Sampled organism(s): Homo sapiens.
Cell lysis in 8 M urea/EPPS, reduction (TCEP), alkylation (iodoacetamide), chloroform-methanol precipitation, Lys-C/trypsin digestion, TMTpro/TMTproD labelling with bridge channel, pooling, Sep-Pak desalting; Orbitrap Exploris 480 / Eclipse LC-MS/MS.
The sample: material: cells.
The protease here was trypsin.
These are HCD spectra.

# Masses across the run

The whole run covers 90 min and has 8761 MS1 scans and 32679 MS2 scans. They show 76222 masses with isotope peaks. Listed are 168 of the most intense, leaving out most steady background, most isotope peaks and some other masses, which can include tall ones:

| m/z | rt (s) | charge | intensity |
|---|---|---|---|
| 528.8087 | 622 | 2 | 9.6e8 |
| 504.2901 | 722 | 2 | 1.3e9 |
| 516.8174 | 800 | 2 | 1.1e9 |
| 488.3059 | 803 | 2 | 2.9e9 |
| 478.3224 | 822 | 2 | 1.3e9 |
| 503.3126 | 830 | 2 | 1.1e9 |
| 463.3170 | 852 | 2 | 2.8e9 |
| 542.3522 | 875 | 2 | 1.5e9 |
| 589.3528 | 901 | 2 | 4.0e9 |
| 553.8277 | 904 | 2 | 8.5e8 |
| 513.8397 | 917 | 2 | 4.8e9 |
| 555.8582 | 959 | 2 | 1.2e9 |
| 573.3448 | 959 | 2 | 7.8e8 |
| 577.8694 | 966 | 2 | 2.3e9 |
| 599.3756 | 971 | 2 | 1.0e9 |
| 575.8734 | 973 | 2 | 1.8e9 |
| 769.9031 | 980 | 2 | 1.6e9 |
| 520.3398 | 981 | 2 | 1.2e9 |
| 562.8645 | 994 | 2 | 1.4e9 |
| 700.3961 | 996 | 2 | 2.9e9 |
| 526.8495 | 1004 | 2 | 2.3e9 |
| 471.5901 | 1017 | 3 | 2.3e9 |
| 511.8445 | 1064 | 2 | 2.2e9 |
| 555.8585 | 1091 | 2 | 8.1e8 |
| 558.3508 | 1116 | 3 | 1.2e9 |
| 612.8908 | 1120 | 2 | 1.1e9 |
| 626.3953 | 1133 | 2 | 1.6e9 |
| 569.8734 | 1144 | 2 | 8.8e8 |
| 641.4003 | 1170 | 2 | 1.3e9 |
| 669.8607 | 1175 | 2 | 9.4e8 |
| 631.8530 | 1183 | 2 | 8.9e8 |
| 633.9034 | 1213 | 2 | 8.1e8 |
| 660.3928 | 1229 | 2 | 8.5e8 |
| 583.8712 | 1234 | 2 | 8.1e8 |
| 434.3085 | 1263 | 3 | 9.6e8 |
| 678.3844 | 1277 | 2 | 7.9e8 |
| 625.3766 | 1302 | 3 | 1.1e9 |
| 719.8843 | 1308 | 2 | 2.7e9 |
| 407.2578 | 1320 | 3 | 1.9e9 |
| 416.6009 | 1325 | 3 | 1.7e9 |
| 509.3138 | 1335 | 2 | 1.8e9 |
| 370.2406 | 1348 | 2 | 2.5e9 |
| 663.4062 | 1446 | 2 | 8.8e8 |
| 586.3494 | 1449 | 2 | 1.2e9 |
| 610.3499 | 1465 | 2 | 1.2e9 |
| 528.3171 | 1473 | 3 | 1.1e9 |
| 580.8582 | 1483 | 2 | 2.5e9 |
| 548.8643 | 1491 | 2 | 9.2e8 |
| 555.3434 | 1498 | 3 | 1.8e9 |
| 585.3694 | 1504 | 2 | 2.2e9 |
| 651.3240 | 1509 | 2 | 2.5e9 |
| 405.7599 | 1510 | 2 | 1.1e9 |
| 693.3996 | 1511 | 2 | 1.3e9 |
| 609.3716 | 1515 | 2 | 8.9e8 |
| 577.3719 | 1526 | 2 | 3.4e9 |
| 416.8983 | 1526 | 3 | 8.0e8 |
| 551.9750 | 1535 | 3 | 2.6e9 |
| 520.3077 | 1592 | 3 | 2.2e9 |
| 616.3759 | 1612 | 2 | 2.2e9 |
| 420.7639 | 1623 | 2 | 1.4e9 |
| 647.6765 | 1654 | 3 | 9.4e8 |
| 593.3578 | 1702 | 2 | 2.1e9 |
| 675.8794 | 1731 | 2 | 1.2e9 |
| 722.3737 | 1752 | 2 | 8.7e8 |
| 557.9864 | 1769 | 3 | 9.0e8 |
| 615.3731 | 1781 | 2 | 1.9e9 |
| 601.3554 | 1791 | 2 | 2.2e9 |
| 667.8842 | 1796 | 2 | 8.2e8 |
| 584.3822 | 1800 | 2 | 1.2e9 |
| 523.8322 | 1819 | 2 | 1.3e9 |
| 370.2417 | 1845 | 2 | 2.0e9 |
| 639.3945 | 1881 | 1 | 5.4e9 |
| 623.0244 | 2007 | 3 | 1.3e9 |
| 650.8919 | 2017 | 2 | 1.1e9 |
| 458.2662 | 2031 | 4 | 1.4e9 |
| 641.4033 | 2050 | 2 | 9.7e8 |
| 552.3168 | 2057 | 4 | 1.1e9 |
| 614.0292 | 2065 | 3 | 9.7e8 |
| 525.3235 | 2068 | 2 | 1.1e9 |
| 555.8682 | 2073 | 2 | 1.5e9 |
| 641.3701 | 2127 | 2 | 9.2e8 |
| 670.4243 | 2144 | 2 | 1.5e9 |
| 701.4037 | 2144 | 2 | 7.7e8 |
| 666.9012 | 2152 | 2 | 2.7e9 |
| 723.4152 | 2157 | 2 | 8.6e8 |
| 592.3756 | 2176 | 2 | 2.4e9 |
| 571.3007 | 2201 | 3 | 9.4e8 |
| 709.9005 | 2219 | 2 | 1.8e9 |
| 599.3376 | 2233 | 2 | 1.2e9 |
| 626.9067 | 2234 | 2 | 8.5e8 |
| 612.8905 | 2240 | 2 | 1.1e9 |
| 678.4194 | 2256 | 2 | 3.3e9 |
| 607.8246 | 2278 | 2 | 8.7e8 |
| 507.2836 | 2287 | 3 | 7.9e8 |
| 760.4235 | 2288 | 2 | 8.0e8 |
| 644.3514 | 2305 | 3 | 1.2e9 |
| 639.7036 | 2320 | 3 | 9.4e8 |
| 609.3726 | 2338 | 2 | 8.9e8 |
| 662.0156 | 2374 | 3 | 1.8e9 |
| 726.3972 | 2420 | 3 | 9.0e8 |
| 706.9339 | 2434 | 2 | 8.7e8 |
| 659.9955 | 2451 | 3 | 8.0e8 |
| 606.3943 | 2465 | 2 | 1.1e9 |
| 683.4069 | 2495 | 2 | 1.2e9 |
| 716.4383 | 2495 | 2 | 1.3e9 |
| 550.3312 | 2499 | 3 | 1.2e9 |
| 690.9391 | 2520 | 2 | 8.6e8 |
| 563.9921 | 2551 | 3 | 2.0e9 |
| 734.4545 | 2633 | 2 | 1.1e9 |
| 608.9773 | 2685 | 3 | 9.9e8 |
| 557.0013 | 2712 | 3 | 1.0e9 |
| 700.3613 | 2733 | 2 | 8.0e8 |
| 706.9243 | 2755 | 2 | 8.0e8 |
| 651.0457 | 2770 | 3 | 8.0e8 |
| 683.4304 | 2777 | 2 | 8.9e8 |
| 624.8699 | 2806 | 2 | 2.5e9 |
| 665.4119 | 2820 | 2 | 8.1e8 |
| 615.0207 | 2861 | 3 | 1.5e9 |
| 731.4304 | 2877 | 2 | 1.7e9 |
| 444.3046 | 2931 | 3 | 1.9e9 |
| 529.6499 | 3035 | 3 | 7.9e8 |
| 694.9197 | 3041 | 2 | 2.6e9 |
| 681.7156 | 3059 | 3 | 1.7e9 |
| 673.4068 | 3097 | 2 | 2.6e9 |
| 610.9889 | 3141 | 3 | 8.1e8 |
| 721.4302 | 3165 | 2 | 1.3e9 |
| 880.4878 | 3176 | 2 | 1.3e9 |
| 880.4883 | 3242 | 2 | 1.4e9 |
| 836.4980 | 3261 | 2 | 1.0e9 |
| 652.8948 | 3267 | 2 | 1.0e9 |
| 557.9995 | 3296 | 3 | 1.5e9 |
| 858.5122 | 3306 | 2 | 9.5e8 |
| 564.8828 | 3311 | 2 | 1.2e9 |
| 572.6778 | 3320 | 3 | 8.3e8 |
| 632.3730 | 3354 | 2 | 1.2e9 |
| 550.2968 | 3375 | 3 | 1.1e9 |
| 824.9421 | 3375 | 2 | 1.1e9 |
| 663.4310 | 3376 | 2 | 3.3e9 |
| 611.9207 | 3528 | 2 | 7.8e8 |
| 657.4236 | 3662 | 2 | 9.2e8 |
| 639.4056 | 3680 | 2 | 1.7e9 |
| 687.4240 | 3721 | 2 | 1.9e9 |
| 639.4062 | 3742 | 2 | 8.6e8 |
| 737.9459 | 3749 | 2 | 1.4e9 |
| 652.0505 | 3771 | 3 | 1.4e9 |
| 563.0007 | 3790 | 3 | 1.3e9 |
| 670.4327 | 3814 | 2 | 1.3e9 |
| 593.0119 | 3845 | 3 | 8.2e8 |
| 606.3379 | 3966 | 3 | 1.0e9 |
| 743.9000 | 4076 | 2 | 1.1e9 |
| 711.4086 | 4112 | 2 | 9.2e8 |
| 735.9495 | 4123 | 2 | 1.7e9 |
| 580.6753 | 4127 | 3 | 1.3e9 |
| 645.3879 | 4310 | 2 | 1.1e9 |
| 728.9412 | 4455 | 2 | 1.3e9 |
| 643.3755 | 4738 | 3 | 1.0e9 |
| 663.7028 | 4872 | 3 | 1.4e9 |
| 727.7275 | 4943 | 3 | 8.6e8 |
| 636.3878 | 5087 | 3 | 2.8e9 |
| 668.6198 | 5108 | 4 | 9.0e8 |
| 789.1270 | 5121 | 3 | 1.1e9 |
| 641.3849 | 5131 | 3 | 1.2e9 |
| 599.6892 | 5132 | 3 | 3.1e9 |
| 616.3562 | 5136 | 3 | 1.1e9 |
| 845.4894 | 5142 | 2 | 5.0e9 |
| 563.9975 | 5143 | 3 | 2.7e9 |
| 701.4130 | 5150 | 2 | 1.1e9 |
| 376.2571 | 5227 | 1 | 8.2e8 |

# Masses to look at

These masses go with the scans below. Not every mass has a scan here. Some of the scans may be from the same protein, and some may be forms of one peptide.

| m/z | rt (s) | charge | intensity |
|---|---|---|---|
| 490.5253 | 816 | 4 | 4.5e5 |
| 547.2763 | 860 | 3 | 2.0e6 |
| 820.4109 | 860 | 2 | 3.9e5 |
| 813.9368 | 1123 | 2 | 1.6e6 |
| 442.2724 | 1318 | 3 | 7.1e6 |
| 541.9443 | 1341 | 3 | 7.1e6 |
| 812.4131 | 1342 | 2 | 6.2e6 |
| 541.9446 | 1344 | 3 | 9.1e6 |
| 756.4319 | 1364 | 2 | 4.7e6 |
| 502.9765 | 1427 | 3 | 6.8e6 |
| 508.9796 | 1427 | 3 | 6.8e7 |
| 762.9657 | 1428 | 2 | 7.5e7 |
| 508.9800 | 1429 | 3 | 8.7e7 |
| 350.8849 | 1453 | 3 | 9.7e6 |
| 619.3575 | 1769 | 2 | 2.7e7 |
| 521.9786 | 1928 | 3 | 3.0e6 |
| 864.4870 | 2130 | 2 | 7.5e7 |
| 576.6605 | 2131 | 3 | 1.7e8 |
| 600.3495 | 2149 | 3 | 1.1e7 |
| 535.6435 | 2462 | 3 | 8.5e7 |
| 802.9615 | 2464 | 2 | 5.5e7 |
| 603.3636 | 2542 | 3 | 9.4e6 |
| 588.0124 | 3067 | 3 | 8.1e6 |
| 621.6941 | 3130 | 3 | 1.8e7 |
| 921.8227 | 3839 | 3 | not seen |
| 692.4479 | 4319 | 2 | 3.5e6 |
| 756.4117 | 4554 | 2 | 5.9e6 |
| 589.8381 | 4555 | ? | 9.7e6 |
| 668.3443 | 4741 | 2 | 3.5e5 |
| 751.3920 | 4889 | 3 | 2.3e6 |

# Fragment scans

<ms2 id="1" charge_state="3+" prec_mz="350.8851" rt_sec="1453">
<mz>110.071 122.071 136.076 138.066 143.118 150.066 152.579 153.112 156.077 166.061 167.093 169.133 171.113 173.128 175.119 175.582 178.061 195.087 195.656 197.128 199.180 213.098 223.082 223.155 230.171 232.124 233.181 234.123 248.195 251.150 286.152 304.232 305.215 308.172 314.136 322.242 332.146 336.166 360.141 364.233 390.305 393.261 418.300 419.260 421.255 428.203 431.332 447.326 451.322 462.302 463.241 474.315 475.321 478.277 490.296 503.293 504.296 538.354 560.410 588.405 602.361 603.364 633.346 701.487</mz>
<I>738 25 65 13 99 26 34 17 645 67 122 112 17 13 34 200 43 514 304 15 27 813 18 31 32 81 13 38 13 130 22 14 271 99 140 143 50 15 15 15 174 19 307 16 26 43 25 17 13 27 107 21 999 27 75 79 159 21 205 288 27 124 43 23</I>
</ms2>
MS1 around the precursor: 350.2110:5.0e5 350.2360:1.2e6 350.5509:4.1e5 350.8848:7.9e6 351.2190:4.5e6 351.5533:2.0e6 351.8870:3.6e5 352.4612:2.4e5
Ranked matches:
1. [TMTpro]-IGLIHGH (prob. 0.99)
Peak annotations: immonium H (110.071) | y1-H2O+ (138.066) | int. GL-CO (143.118) | y1+ (156.077) | int. GL (171.113) | y3++ (175.582) | y2-H2O+ (195.087) | y2+ (213.098) | int. IH-CO (223.155) | y4++ (232.124) | int. IH (251.150) | tag ion (305.215) | int. IHG (308.172) | y3-H2O+ (332.146) | int. LIH (364.233) | a1+ (390.305) | b1+ (418.300) | int. GLIH (421.255) | a2+ (447.326) | y4+ (463.241) | b2+ (475.321) | a3+ (560.410) | b3+ (588.405) | y6+ (633.346) | b4+ (701.487)

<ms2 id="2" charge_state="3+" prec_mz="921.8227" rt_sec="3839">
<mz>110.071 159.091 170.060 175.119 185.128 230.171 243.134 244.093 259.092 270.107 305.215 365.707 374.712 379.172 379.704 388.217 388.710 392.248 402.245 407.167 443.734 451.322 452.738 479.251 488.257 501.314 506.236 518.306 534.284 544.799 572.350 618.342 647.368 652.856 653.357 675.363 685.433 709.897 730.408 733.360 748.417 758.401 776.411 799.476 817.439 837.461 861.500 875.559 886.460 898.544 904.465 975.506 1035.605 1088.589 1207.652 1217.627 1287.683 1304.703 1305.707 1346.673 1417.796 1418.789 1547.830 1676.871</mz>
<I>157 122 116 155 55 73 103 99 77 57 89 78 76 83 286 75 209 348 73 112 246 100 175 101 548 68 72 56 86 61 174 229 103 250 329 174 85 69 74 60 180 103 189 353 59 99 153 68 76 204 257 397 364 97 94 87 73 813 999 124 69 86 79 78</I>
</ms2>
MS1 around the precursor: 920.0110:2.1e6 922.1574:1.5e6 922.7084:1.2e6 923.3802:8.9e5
Ranked matches:
1. [TMTpro]-SPEGTQALEELPGDHVNIAVQVR (prob. 0.99)
Peak annotations: immonium H (110.071) | y1+ (175.119) | int. AL (185.128) | int. LE (243.134) | int. EE (259.092) | int. PGD (270.107) | tag ion (305.215) | b1+ (392.248) | y3+ (402.245) | int. PGDH (407.167) | y4+ (501.314) | int. PGDHV (506.236) | y9++ (518.306) | y5+ (572.350) | b3+ (618.342) | a4+ (647.368) | y12++ (652.856) | y12++ isotope (653.357) | b4+ (675.363) | y6+ (685.433) | a5+ (748.417) | b5-H2O+ (758.401) | b5+ (776.411) | y7+ (799.476) | b6-H2O+ (886.460) | y8+ (898.544) | b6+ (904.465) | b7+ (975.506) | y9+ (1035.605) | b8+ (1088.589) | y11+ (1207.652) | b9+ (1217.627) | y12-NH3+ (1287.683) | y12+ (1304.703) | y12+ isotope (1305.707) | b10+ (1346.673) | y13+ (1417.796) | y13+ isotope (1418.789)

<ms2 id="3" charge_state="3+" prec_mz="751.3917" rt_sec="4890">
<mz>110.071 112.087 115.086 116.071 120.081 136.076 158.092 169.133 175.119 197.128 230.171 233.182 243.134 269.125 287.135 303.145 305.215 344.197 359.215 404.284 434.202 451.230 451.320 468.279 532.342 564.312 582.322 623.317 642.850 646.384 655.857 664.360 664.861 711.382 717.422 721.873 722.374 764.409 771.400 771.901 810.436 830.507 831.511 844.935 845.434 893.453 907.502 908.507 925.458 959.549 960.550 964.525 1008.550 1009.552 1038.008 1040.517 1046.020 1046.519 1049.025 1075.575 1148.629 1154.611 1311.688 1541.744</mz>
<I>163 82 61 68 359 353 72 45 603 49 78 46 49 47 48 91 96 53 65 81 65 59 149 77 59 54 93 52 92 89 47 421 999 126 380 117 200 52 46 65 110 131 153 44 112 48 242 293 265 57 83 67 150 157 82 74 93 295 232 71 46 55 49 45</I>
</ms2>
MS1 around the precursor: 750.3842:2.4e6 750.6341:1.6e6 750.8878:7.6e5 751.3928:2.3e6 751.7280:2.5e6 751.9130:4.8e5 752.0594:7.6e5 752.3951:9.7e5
Ranked matches:
1. [TMTpro]-YNLDDYRTPVFIFER (prob. 0.99)
Peak annotations: immonium R-NH3 (112.087) | immonium F (120.081) | immonium Y (136.076) | y1-NH3+ (158.092) | y1+ (175.119) | y2-NH3+ (287.135) | tag ion (305.215) | int. PVF (344.197) | y3-NH3+ (434.202) | y3+ (451.230) | b1+ (468.279) | y4+ (564.312) | b2+ (582.322) | y10++ (664.360) | y5+ (711.382) | b10++ (771.400) | b10++ isotope (771.901) | b4+ (810.436) | b11++ (844.935) | y7+ (907.502) | b5+ (925.458) | y8+ (1008.550) | y8+ isotope (1009.552)

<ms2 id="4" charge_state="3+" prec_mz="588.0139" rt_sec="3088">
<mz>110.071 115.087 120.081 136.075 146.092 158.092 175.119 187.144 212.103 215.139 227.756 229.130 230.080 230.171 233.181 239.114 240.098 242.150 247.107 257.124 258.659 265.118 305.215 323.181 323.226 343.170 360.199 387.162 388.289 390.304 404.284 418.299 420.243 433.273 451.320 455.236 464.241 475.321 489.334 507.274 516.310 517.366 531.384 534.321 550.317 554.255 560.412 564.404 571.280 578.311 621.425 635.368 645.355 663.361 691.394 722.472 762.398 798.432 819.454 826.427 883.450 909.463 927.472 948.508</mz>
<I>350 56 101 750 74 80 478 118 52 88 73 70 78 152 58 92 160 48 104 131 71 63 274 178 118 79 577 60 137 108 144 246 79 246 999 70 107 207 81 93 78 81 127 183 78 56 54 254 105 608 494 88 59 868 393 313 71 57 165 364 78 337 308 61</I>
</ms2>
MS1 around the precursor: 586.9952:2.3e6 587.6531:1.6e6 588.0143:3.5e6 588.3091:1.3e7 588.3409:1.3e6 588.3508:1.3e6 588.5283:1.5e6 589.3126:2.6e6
Ranked matches:
1. [TMTpro]-QTEYTLTGLK[TMTpro] (prob. 0.99)
Peak annotations: immonium Y (136.075) | int. TL-CO (187.144) | int. TL (215.139) | int. YT-H2O (247.107) | int. YT (265.118) | tag ion (305.215) | b1+ (433.273) | y1+ (451.320) | b2-H2O+ (516.310) | b2+ (534.321) | y2+ (564.404) | y3+ (621.425) | a3+ (635.368) | b3-H2O+ (645.355) | b3+ (663.361) | y4+ (722.472) | a4+ (798.432) | b4+ (826.427) | b5-H2O+ (909.463) | b5+ (927.472)

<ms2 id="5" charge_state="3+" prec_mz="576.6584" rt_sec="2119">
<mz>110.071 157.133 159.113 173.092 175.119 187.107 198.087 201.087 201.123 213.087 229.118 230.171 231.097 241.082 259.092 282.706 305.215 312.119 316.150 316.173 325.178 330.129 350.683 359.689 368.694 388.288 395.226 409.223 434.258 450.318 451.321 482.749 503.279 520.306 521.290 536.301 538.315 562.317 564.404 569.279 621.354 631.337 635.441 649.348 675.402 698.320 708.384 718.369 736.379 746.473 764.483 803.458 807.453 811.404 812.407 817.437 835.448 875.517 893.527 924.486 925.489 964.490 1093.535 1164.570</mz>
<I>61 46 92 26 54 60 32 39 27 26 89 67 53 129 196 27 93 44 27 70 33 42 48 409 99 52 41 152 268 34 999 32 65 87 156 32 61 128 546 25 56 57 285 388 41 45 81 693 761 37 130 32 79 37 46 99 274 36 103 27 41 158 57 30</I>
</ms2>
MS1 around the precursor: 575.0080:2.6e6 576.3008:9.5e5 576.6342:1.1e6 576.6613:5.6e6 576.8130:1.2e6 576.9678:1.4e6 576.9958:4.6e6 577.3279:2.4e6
Ranked matches:
1. [TMTpro]-ESQSVEEALK[TMTpro] (prob. 0.99)
Peak annotations: int. SV-CO (159.113) | int. EA-CO (173.092) | int. SV (187.107) | int. EA (201.087) | int. VE-CO (201.123) | int. VE (229.118) | int. EE-CO (231.097) | int. EE-H2O (241.082) | int. EE (259.092) | y2++ (282.706) | tag ion (305.215) | int. EEA-H2O (312.119) | int. SVE (316.150) | int. EEA (330.129) | b1+ (434.258) | y1+ (451.321) | b2-H2O+ (503.279) | b2+ (521.290) | y2+ (564.404) | a3+ (621.354) | b3-H2O+ (631.337) | y3+ (635.441) | b3+ (649.348) | a4+ (708.384) | b4-H2O+ (718.369) | b4+ (736.379) | y4-H2O+ (746.473) | y4+ (764.483) | a5+ (807.453) | b5-H2O+ (817.437) | b5+ (835.448) | y5-H2O+ (875.517) | y5+ (893.527) | b6+ (964.490) | b7+ (1093.535) | b8+ (1164.570)

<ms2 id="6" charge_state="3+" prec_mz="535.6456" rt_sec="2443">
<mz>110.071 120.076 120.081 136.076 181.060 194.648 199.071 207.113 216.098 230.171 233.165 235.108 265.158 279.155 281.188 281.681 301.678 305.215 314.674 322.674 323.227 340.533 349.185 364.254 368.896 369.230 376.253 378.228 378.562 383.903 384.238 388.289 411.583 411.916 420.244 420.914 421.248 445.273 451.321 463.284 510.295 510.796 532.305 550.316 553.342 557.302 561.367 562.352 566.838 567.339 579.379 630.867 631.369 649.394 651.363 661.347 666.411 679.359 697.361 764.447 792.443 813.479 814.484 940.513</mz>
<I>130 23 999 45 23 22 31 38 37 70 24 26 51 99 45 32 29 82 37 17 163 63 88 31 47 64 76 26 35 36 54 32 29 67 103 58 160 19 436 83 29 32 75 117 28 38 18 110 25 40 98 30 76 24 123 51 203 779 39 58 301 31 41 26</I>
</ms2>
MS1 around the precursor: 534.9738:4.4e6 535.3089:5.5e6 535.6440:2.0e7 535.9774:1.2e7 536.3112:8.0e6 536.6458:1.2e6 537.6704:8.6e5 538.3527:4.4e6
Ranked matches:
1. [TMTpro]-ASSELFSQK[TMTpro] (prob. 0.99)
Peak annotations: immonium F (120.081) | int. FS-CO (207.113) | int. SQ (216.098) | int. FS (235.108) | y2-NH3++ (281.681) | tag ion (305.215) | b1+ (376.253) | b2-H2O+ (445.273) | y1+ (451.321) | b2+ (463.284) | b3-H2O+ (532.305) | b3+ (550.316) | y2-H2O+ (561.367) | y2-NH3+ (562.352) | y2+ (579.379) | a4+ (651.363) | b4-H2O+ (661.347) | y3+ (666.411) | b4+ (679.359) | a5+ (764.447) | b5+ (792.443) | y4+ (813.479)

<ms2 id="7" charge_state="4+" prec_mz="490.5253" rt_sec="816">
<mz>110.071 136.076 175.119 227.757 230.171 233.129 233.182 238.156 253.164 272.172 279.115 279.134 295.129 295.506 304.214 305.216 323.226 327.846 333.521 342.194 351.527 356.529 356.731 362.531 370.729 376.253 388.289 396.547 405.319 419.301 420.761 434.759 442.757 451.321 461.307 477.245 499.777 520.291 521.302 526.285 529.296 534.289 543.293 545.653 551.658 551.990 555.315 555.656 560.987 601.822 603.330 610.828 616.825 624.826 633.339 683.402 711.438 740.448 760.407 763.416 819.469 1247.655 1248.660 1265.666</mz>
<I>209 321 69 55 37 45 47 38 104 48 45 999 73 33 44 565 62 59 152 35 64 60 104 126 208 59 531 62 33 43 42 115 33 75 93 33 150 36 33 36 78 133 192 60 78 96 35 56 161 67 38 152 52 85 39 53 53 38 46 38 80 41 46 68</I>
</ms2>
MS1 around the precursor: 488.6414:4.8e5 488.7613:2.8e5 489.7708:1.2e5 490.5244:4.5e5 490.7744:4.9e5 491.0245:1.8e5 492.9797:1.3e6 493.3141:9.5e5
Ranked matches: no peptide assigned

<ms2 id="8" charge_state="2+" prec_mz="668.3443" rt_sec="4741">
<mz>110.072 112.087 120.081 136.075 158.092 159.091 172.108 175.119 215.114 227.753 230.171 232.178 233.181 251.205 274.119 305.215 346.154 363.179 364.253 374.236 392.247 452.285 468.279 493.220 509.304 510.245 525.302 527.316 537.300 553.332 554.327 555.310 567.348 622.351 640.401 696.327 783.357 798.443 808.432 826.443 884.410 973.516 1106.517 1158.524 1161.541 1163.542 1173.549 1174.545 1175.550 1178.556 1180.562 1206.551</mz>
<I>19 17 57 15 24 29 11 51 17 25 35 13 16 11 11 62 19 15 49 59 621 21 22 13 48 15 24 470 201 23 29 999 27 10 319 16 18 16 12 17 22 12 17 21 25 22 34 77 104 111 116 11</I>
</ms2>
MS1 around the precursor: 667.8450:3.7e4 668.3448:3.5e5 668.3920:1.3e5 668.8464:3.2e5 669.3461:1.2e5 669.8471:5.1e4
Ranked matches:
1. [TMTpro]-FTSWFMGR (prob. 0.90)
Peak annotations: immonium R-NH3 (112.087) | immonium F (120.081) | y1-NH3+ (158.092) | immonium W (159.091) | y1+ (175.119) | y2-NH3+ (215.114) | tag ion (305.215) | y3-NH3+ (346.154) | y3+ (363.179) | b1+ (452.285) | y4-NH3+ (493.220) | y4+ (510.245) | b2+ (553.332) | b3-H2O+ (622.351) | y5+ (696.327) | y6+ (783.357) | a4+ (798.443) | b4-H2O+ (808.432) | b4+ (826.443) | y7+ (884.410) | b5+ (973.516)

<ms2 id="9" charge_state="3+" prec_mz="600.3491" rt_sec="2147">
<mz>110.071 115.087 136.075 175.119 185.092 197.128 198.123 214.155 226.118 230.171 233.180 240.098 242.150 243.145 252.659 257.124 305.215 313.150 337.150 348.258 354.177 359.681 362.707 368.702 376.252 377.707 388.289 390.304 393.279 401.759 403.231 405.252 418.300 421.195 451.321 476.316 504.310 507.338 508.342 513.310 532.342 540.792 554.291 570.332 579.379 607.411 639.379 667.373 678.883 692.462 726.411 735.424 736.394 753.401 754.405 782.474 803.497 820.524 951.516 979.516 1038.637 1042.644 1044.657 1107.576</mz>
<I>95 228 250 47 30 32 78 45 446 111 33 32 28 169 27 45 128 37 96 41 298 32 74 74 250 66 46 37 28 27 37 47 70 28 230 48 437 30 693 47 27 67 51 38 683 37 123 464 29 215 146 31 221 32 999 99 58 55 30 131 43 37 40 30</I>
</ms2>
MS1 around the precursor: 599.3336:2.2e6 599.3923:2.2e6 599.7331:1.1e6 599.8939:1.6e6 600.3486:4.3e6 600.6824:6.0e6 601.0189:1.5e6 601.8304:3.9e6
Ranked matches:
1. [TMTpro]-AQYSPQQLAGK[TMTpro] (prob. 0.99)
Peak annotations: immonium Y (136.075) | int. SP (185.092) | int. PQ-CO (198.123) | int. QL-CO (214.155) | int. PQ (226.118) | int. QL (242.150) | int. QQ (257.124) | tag ion (305.215) | int. SPQ (313.150) | a1+ (348.258) | int. PQQ (354.177) | b1+ (376.252) | y1+ (451.321) | a2+ (476.316) | b2+ (504.310) | y2+ (508.342) | y3+ (579.379) | a3+ (639.379) | b3+ (667.373) | y4+ (692.462) | a4+ (726.411) | b4-H2O+ (736.394) | b4+ (754.405) | y5-NH3+ (803.497) | y5+ (820.524) | a6+ (951.516) | b6+ (979.516) | b7+ (1107.576)

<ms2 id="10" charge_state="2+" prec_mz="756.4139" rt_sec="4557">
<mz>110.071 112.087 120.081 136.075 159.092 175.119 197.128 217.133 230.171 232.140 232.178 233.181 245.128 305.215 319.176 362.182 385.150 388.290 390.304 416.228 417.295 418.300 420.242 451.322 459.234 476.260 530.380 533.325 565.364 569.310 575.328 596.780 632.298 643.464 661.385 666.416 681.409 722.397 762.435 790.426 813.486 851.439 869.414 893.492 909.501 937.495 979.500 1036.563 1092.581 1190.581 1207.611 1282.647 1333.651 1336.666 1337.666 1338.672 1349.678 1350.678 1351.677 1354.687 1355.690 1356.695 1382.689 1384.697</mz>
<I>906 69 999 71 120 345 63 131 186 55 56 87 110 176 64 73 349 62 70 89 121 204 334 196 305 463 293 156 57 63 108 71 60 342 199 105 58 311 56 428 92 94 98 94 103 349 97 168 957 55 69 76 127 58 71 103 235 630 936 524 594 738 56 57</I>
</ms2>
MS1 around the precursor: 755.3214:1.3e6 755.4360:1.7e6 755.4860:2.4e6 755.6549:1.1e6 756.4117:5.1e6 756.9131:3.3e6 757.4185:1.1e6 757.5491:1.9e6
Ranked matches:
1. [TMTpro]-DLQEFVPFGR (prob. 0.99)
Peak annotations: immonium R-NH3 (112.087) | immonium F (120.081) | y1+ (175.119) | y2+ (232.140) | tag ion (305.215) | y3-NH3+ (362.182) | b1+ (420.242) | y4-NH3+ (459.234) | y4+ (476.260) | b2+ (533.325) | y5+ (575.328) | b3+ (661.385) | y6+ (722.397) | a4+ (762.435) | b4+ (790.426) | y7+ (851.439) | a5+ (909.501) | b5+ (937.495) | y8+ (979.500) | b6+ (1036.563) | y9+ (1092.581)

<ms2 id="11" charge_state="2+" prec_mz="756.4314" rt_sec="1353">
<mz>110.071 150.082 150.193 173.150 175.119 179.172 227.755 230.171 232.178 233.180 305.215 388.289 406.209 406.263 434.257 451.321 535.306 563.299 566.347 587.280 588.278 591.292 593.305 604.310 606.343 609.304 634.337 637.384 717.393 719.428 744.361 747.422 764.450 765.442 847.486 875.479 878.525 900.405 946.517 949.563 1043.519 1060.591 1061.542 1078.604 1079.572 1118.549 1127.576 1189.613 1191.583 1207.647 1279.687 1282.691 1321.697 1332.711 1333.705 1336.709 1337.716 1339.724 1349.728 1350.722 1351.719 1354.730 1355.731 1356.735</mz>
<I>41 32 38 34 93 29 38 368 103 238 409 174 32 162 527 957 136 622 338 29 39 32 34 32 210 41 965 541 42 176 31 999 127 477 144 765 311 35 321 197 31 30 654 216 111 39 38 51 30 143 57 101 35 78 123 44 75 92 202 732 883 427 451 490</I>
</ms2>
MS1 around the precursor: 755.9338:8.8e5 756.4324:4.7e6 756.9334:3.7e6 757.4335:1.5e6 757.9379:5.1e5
Ranked matches:
1. [TMTpro]-EEALQADK[TMTpro] (prob. 0.99)
Peak annotations: tag ion (305.215) | a1+ (406.263) | b1+ (434.257) | y1+ (451.321) | a2+ (535.306) | b2+ (563.299) | y2+ (566.347) | a3+ (606.343) | b3+ (634.337) | y3+ (637.384) | a4+ (719.428) | b4+ (747.422) | y4+ (765.442) | a5+ (847.486) | b5+ (875.479) | y5+ (878.525) | b6+ (946.517) | y6+ (949.563) | y7-H2O+ (1060.591) | b7+ (1061.542) | y7+ (1078.604)

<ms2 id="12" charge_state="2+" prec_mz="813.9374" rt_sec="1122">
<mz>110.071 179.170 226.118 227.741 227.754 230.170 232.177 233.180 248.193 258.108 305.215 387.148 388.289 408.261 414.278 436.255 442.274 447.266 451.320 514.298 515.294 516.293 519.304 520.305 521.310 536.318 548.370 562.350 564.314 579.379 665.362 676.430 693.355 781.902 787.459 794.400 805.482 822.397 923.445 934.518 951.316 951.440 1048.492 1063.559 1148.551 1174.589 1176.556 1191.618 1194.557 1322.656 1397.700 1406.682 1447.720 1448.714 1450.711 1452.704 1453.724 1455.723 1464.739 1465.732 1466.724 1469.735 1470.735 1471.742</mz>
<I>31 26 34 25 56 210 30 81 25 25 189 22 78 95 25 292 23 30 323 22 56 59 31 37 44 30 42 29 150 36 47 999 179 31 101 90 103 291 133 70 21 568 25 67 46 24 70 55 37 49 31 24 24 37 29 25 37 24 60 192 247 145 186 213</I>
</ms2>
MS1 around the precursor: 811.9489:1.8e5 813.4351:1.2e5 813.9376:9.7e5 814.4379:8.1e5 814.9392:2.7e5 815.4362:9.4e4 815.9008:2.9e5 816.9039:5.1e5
Ranked matches:
1. [TMTpro]-MQEEEPQK[TMTpro] (prob. 0.99)
Peak annotations: int. PQ (226.118) | int. QE (258.108) | tag ion (305.215) | int. QEE (387.148) | a1+ (408.261) | b1+ (436.255) | y1+ (451.320) | a2+ (536.318) | y2-NH3+ (562.350) | b2+ (564.314) | y2+ (579.379) | a3+ (665.362) | y3+ (676.430) | b3+ (693.355) | y4-H2O+ (787.459) | a4+ (794.400) | b4+ (822.397) | a5+ (923.445) | y5+ (934.518) | b5+ (951.440) | b6+ (1048.492) | y6+ (1063.559) | a7+ (1148.551) | y7-NH3+ (1174.589) | b7+ (1176.556) | y7+ (1191.618)

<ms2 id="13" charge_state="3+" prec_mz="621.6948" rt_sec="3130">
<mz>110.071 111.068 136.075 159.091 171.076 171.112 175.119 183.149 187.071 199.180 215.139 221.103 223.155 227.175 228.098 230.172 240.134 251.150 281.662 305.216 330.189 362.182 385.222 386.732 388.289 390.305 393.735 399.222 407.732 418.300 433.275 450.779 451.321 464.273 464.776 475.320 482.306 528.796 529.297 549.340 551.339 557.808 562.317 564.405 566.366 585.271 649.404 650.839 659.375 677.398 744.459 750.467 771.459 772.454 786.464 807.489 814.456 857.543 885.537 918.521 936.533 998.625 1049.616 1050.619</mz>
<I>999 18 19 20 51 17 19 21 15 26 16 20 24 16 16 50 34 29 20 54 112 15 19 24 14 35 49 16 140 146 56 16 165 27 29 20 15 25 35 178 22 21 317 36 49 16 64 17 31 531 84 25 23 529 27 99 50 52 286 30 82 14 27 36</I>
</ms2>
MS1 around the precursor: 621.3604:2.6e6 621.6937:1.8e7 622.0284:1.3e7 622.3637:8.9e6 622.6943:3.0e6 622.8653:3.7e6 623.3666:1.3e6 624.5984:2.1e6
Ranked matches:
1. [TMTpro]-IMQHLEGEGLK[TMTpro] (prob. 0.99)
Peak annotations: immonium H (110.071) | int. GL (171.112) | int. EG (187.071) | int. HL-CO (223.155) | int. HL (251.150) | tag ion (305.216) | a1+ (390.305) | b4-NH3++ (399.222) | b4++ (407.732) | b1+ (418.300) | y1+ (451.321) | b5++ (464.273) | b5++ isotope (464.776) | b6++ (528.796) | b2+ (549.340) | y2+ (564.405) | a3+ (649.404) | b3+ (677.398) | y4+ (750.467) | a4+ (786.464) | y5+ (807.489) | b4+ (814.456) | y6-H2O+ (918.521) | y6+ (936.533) | y7+ (1049.616) | y7+ isotope (1050.619)

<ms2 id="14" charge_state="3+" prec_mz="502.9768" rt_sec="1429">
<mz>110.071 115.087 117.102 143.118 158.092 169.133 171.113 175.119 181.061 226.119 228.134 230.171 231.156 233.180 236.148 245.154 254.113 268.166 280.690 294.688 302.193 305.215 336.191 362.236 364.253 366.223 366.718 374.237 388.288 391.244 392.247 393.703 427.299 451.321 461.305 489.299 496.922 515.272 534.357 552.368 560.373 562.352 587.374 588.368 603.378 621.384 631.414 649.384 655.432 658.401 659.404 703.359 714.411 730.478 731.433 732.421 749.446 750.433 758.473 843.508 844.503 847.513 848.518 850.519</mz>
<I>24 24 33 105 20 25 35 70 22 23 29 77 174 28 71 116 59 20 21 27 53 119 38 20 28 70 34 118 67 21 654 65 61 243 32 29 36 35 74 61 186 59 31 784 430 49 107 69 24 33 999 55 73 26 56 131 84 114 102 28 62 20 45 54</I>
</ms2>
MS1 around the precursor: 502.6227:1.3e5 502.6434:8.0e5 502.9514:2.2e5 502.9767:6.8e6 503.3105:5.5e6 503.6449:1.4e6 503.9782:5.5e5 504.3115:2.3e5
Ranked matches:
1. [TMTpro]-SPVAVQS[Dehydrated]TK[TMTpro] (prob. 0.70)
2. [TMTpro]-SPVAVQST[Dehydrated]K[TMTpro] (prob. 0.20)
Same sequence; the site is what is uncertain.
Peak annotations (first sequence): int. VA-CO (143.118) | int. VA (171.113) | int. VQ (228.134) | int. PVA (268.166) | y3-H2O++ (302.193) | tag ion (305.215) | a1+ (364.253) | y4-H2O++ (366.223) | y4-NH3++ (366.718) | b1+ (392.247) | y1+ (451.321) | a2+ (461.305) | b2+ (489.299) | y2-H2O+ (534.357) | y2+ (552.368) | a3+ (560.373) | b3+ (588.368) | y3-H2O+ (603.378) | y3+ (621.384) | a4+ (631.414) | b4+ (659.404) | a5+ (730.478) | y4-H2O+ (731.433) | y4-NH3+ (732.421) | y4+ (749.446) | b5+ (758.473) | y5+ (848.518)

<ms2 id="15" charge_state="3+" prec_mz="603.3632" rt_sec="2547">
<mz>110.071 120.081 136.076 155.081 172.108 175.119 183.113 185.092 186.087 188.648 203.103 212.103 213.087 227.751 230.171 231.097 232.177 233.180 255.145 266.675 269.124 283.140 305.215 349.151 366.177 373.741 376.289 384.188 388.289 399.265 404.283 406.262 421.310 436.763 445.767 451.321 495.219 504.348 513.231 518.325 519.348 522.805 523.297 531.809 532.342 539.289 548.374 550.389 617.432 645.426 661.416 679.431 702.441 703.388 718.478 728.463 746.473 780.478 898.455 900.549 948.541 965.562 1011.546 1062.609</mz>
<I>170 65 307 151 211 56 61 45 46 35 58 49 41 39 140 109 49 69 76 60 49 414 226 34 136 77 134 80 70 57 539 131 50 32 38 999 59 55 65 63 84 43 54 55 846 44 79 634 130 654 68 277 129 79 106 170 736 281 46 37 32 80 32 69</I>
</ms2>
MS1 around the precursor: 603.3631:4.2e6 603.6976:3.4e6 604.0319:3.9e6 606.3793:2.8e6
Ranked matches:
1. [TMTpro]-VQLTPGQTEVK[TMTpro] (prob. 0.99)
Peak annotations: int. PG (155.081) | int. GQ (186.087) | int. TE-CO (203.103) | int. TE-H2O (213.087) | int. TE (231.097) | int. PGQ (283.140) | tag ion (305.215) | a1+ (376.289) | int. TPGQ (384.188) | b1+ (404.283) | y5-H2O++ (445.767) | y1+ (451.321) | a2+ (504.348) | int. PGQTE (513.231) | y7-H2O++ (522.805) | y7-NH3++ (523.297) | y7++ (531.809) | b2+ (532.342) | y2+ (550.389) | a3+ (617.432) | b3+ (645.426) | y3-H2O+ (661.416) | y3+ (679.431) | a4+ (718.478) | b4-H2O+ (728.463) | b4+ (746.473) | y4+ (780.478) | b6+ (900.549) | y6-NH3+ (948.541) | y6+ (965.562) | y7+ (1062.609)

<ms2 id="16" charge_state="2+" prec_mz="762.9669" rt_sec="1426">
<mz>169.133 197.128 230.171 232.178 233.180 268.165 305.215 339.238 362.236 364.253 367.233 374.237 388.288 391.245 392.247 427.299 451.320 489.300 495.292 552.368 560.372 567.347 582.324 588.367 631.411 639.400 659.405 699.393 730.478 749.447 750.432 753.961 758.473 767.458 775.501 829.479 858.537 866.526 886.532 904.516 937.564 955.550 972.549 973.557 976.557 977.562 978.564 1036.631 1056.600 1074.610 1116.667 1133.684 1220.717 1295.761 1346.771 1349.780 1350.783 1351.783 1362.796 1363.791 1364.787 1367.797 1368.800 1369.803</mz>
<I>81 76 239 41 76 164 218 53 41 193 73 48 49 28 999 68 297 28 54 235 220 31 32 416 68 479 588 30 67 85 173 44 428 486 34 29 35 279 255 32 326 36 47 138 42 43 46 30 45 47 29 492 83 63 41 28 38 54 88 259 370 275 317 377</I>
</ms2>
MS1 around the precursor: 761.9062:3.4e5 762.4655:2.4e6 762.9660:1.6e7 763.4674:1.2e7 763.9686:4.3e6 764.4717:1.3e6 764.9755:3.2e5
Ranked matches:
1. [TMTpro]-SPVAVQSTK[TMTpro] (prob. 0.99)
Peak annotations: int. PV-CO (169.133) | int. PV (197.128) | int. PVA (268.165) | tag ion (305.215) | a1+ (364.253) | int. PVAV (367.233) | b1+ (392.247) | y1+ (451.320) | b2+ (489.300) | int. PVAVQ (495.292) | y2+ (552.368) | a3+ (560.372) | y8++ (567.347) | int. PVAVQS (582.324) | b3+ (588.367) | a4+ (631.411) | y3+ (639.400) | b4+ (659.405) | a5+ (730.478) | y4-H2O+ (749.447) | y4-NH3+ (750.432) | p-H2O++ (753.961) | b5+ (758.473) | y4+ (767.458) | a6+ (858.537) | y5+ (866.526) | b6+ (886.532) | y6+ (937.564) | b7-H2O+ (955.550) | b7+ (973.557) | y7+ (1036.631) | b8-H2O+ (1056.600) | b8+ (1074.610) | y8-NH3+ (1116.667) | y8+ (1133.684)

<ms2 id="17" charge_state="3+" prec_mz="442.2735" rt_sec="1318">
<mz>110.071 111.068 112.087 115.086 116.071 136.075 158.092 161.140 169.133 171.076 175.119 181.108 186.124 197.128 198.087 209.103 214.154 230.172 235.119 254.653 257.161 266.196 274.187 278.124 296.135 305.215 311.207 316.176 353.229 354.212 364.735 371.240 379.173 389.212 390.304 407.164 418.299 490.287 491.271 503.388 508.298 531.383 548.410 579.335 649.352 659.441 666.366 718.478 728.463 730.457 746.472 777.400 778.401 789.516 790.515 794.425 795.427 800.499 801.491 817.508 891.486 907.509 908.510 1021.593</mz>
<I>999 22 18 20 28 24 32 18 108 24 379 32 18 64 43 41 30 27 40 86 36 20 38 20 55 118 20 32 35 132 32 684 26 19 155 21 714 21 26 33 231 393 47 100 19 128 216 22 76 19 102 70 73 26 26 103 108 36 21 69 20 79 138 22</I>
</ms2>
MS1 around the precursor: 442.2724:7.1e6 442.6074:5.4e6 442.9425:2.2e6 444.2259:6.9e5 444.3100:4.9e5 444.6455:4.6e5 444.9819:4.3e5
Ranked matches:
1. [TMTpro]-LLQSAHPVR (prob. 0.99)
Peak annotations: immonium H (110.071) | immonium R-NH3 (112.087) | y1-NH3+ (158.092) | int. PV-CO (169.133) | y1+ (175.119) | int. AH-CO (181.108) | y3++ (186.124) | int. PV (197.128) | int. AH (209.103) | int. HP (235.119) | y4++ (254.653) | y2-NH3+ (257.161) | y2+ (274.187) | int. SAH-H2O (278.124) | int. SAH (296.135) | tag ion (305.215) | y3-H2O+ (353.229) | y3-NH3+ (354.212) | y3+ (371.240) | a1+ (390.304) | b1+ (418.299) | y4-H2O+ (490.287) | y4-NH3+ (491.271) | a2+ (503.388) | y4+ (508.298) | b2+ (531.383) | y5+ (579.335) | b3+ (659.441) | y6+ (666.366) | a4+ (718.478) | b4-H2O+ (728.463) | b4+ (746.472) | y7-NH3+ (777.400) | a5+ (789.516) | a5+ isotope (790.515) | y7+ (794.425) | b5+ (817.508) | y8+ (907.509)

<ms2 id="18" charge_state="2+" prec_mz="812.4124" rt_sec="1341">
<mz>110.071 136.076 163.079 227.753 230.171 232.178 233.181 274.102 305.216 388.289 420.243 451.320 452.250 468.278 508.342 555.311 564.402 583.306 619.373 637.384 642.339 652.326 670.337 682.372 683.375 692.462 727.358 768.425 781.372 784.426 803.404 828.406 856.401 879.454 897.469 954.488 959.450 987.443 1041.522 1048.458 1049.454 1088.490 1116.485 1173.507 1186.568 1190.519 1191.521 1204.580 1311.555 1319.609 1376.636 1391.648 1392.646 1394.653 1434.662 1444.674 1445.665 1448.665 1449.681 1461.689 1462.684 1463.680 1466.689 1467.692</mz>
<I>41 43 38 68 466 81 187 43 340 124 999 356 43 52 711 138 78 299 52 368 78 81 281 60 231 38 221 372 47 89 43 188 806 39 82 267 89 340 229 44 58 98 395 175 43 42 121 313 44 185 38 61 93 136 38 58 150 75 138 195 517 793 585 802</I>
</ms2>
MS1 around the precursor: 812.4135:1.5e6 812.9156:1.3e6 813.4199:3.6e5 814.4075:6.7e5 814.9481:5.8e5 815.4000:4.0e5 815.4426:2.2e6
Ranked matches:
1. [TMTpro]-DYSGEMEGK[TMTpro] (prob. 0.99)
Peak annotations: immonium Y (136.076) | int. SGE (274.102) | tag ion (305.216) | b1+ (420.243) | y1+ (451.320) | y2+ (508.342) | a2+ (555.311) | b2+ (583.306) | y3-H2O+ (619.373) | y3+ (637.384) | a3+ (642.339) | b3-H2O+ (652.326) | b3+ (670.337) | b4+ (727.358) | y4+ (768.425) | p-H2O++ (803.404) | a5+ (828.406) | b5+ (856.401) | y5-H2O+ (879.454) | y5+ (897.469) | y6+ (954.488) | a6+ (959.450) | b6+ (987.443) | y7+ (1041.522) | a7+ (1088.490) | b7+ (1116.485) | b8+ (1173.507) | y8-H2O+ (1186.568) | y8+ (1204.580)

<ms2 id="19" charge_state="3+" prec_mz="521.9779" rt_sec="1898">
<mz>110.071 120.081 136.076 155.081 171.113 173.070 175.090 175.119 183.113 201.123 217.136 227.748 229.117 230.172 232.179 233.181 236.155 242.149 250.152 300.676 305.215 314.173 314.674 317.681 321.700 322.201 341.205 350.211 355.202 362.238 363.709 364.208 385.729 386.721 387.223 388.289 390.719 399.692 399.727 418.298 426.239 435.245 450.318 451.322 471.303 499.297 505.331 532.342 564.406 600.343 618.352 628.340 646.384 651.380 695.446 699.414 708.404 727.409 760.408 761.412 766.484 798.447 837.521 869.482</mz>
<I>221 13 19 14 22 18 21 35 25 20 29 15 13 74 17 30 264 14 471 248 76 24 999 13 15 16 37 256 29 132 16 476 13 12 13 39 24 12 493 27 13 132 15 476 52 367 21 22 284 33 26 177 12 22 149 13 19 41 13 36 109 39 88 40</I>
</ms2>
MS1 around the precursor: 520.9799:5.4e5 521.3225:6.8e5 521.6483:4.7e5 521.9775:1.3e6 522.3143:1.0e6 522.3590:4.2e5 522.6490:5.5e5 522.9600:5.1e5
Ranked matches:
1. [TMTpro]-GHEVAAMLK[TMTpro] (prob. 0.99)
Peak annotations: immonium H (110.071) | int. VA (171.113) | int. EV-CO (201.123) | int. EV (229.117) | int. VAA (242.149) | b2++ (250.152) | tag ion (305.215) | b3++ (314.674) | b4-H2O++ (355.202) | b1+ (362.238) | b4++ (364.208) | b5-H2O++ (390.719) | b5++ (399.727) | b6-H2O++ (426.239) | b6++ (435.245) | y1+ (451.322) | a2+ (471.303) | b2+ (499.297) | y2+ (564.406) | a3+ (600.343) | b3+ (628.340) | y3+ (695.446) | a4+ (699.414) | b4+ (727.409) | y4+ (766.484) | b5+ (798.447) | y5+ (837.521) | b6+ (869.482)

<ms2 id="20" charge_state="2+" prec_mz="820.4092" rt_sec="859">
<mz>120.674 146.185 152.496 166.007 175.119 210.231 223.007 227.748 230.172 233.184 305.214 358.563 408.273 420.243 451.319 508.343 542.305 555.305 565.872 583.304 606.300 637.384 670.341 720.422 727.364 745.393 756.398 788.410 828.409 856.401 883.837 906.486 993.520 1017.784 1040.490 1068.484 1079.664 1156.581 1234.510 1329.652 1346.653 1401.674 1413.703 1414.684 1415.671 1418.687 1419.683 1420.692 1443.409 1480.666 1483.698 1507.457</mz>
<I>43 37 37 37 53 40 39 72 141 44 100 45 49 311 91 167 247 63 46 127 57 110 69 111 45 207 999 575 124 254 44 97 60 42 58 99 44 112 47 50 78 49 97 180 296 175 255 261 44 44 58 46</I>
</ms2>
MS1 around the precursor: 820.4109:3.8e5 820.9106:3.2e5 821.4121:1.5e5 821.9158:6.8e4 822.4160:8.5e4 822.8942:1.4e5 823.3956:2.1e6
Compared with scan 18, this peptide measures about 15.99 Da heavier. Shared peaks include scan 18's b1+, b2+, b3+, b4+, b5+, y1+, y2+ and y3+.
Ranked matches:
1. [TMTpro]-DYSGEM[Oxidation]EGK[TMTpro] (prob. 0.99)
Peak annotations: tag ion (305.214) | b1+ (420.243) | y1+ (451.319) | y2+ (508.343) | a2+ (555.305) | b2+ (583.304) | y3+ (637.384) | b3+ (670.341) | y4-CH4SO+ (720.422) | b4+ (727.364) | p-CH4SO++ (788.410) | a5+ (828.409) | b5+ (856.401) | y6-CH4SO+ (906.486) | y7-CH4SO+ (993.520) | y7-NH3+ (1040.490) | b7-CH4SO+ (1068.484) | y8-CH4SO+ (1156.581)

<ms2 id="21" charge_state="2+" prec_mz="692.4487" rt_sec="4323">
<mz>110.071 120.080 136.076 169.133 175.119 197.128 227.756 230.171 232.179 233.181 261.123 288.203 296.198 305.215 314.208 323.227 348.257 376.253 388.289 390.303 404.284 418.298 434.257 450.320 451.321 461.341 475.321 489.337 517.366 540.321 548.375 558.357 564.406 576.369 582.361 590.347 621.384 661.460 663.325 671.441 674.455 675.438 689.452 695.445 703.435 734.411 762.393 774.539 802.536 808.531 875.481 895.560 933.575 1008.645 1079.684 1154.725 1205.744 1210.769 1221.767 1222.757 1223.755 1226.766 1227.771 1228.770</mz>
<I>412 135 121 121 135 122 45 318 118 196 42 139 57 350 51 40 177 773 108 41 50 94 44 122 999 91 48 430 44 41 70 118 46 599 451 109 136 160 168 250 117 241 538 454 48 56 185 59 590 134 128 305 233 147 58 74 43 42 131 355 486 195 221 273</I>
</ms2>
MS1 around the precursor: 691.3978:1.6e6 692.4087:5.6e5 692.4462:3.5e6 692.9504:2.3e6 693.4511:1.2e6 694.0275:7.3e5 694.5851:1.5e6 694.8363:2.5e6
Ranked matches:
1. [TMTpro]-IASFIPK[TMTpro] (prob. 0.98)
Peak annotations: immonium F (120.080) | tag ion (305.215) | a1+ (390.303) | b1+ (418.298) | y1+ (451.321) | a2+ (461.341) | b2+ (489.337) | y2+ (548.375) | b3-H2O+ (558.357) | b3+ (576.369) | y3+ (661.460) | y4+ (808.531) | y5+ (895.560) | b6+ (933.575)

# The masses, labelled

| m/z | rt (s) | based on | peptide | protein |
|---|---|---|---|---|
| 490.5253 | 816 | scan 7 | not assigned | - |
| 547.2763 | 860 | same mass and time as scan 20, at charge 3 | [TMTpro]-DYSGEM[Oxidation]EGK[TMTpro] | KIAA0319L |
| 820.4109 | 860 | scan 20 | [TMTpro]-DYSGEM[Oxidation]EGK[TMTpro] | KIAA0319L |
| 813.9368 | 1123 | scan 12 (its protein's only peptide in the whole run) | [TMTpro]-MQEEEPQK[TMTpro] | ITSN2 (rests on one peptide) |
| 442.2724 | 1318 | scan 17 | [TMTpro]-LLQSAHPVR | ANAPC1 |
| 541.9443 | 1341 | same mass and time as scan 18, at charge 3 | [TMTpro]-DYSGEMEGK[TMTpro] | KIAA0319L |
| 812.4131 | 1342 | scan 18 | [TMTpro]-DYSGEMEGK[TMTpro] | KIAA0319L |
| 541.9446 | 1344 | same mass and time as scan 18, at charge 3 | [TMTpro]-DYSGEMEGK[TMTpro] | KIAA0319L |
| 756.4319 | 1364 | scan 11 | [TMTpro]-EEALQADK[TMTpro] | UBR4 |
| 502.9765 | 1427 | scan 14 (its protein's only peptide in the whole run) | [TMTpro]-SPVAVQS[Dehydrated]TK[TMTpro] (site uncertain) | ECH1 (rests on one peptide) |
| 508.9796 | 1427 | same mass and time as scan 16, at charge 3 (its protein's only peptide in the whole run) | [TMTpro]-SPVAVQSTK[TMTpro] | ECH1 (rests on one peptide) |
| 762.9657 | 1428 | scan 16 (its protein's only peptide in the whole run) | [TMTpro]-SPVAVQSTK[TMTpro] | ECH1 (rests on one peptide) |
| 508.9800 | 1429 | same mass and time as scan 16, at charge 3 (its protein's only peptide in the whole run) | [TMTpro]-SPVAVQSTK[TMTpro] | ECH1 (rests on one peptide) |
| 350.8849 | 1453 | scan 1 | [TMTpro]-IGLIHGH | VPS29 |
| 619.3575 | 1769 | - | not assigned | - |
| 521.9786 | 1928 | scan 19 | [TMTpro]-GHEVAAMLK[TMTpro] | KIAA0319L |
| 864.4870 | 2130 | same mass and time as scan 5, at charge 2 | [TMTpro]-ESQSVEEALK[TMTpro] | GMPS |
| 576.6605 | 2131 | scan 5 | [TMTpro]-ESQSVEEALK[TMTpro] | GMPS |
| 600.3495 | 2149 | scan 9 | [TMTpro]-AQYSPQQLAGK[TMTpro] | HMGCS1 |
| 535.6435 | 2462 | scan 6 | [TMTpro]-ASSELFSQK[TMTpro] | HMGCS1 |
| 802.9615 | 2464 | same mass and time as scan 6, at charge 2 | [TMTpro]-ASSELFSQK[TMTpro] | HMGCS1 |
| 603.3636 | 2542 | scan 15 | [TMTpro]-VQLTPGQTEVK[TMTpro] | UBR4 |
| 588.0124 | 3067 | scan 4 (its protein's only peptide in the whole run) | [TMTpro]-QTEYTLTGLK[TMTpro] | FSD1 (rests on one peptide) |
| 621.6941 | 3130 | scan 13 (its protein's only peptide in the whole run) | [TMTpro]-IMQHLEGEGLK[TMTpro] | MTG1 (rests on one peptide) |
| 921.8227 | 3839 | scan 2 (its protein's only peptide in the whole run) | [TMTpro]-SPEGTQALEELPGDHVNIAVQVR | IGFBPL1 (rests on one peptide) |
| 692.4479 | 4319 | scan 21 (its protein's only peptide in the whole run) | [TMTpro]-IASFIPK[TMTpro] | NAV2 (rests on one peptide) |
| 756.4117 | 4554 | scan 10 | [TMTpro]-DLQEFVPFGR | ANAPC1 |
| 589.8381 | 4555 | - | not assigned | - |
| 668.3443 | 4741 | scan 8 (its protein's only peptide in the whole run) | [TMTpro]-FTSWFMGR | B9D1 (rests on one peptide) |
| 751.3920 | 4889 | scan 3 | [TMTpro]-YNLDDYRTPVFIFER | UBR4 |

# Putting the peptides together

- Scans 3, 11 and 15: 3 peptides of E3 ubiquitin-protein ligase UBR4 (UBR4, Q5T4S7). These scans cover residues 2392-2399, 3618-3628 and 4320-4334 of its 5183 residues.
- Scans 6 and 9: 2 peptides of Hydroxymethylglutaryl-CoA synthase, cytoplasmic (HMGCS1, Q01581). These scans cover residues 322-330 and 358-368 of its 520 residues.
- Scans 10 and 17: 2 peptides of Anaphase-promoting complex subunit 1 (ANAPC1, Q9H1A4). These scans cover residues 16-25 and 1040-1048 of its 1944 residues.
- Scans 18, 19 and 20: 2 peptides of Dyslexia-associated protein KIAA0319-like protein (KIAA0319L, Q8IZA0). These scans cover residues 354-362 and 856-864 of its 1049 residues.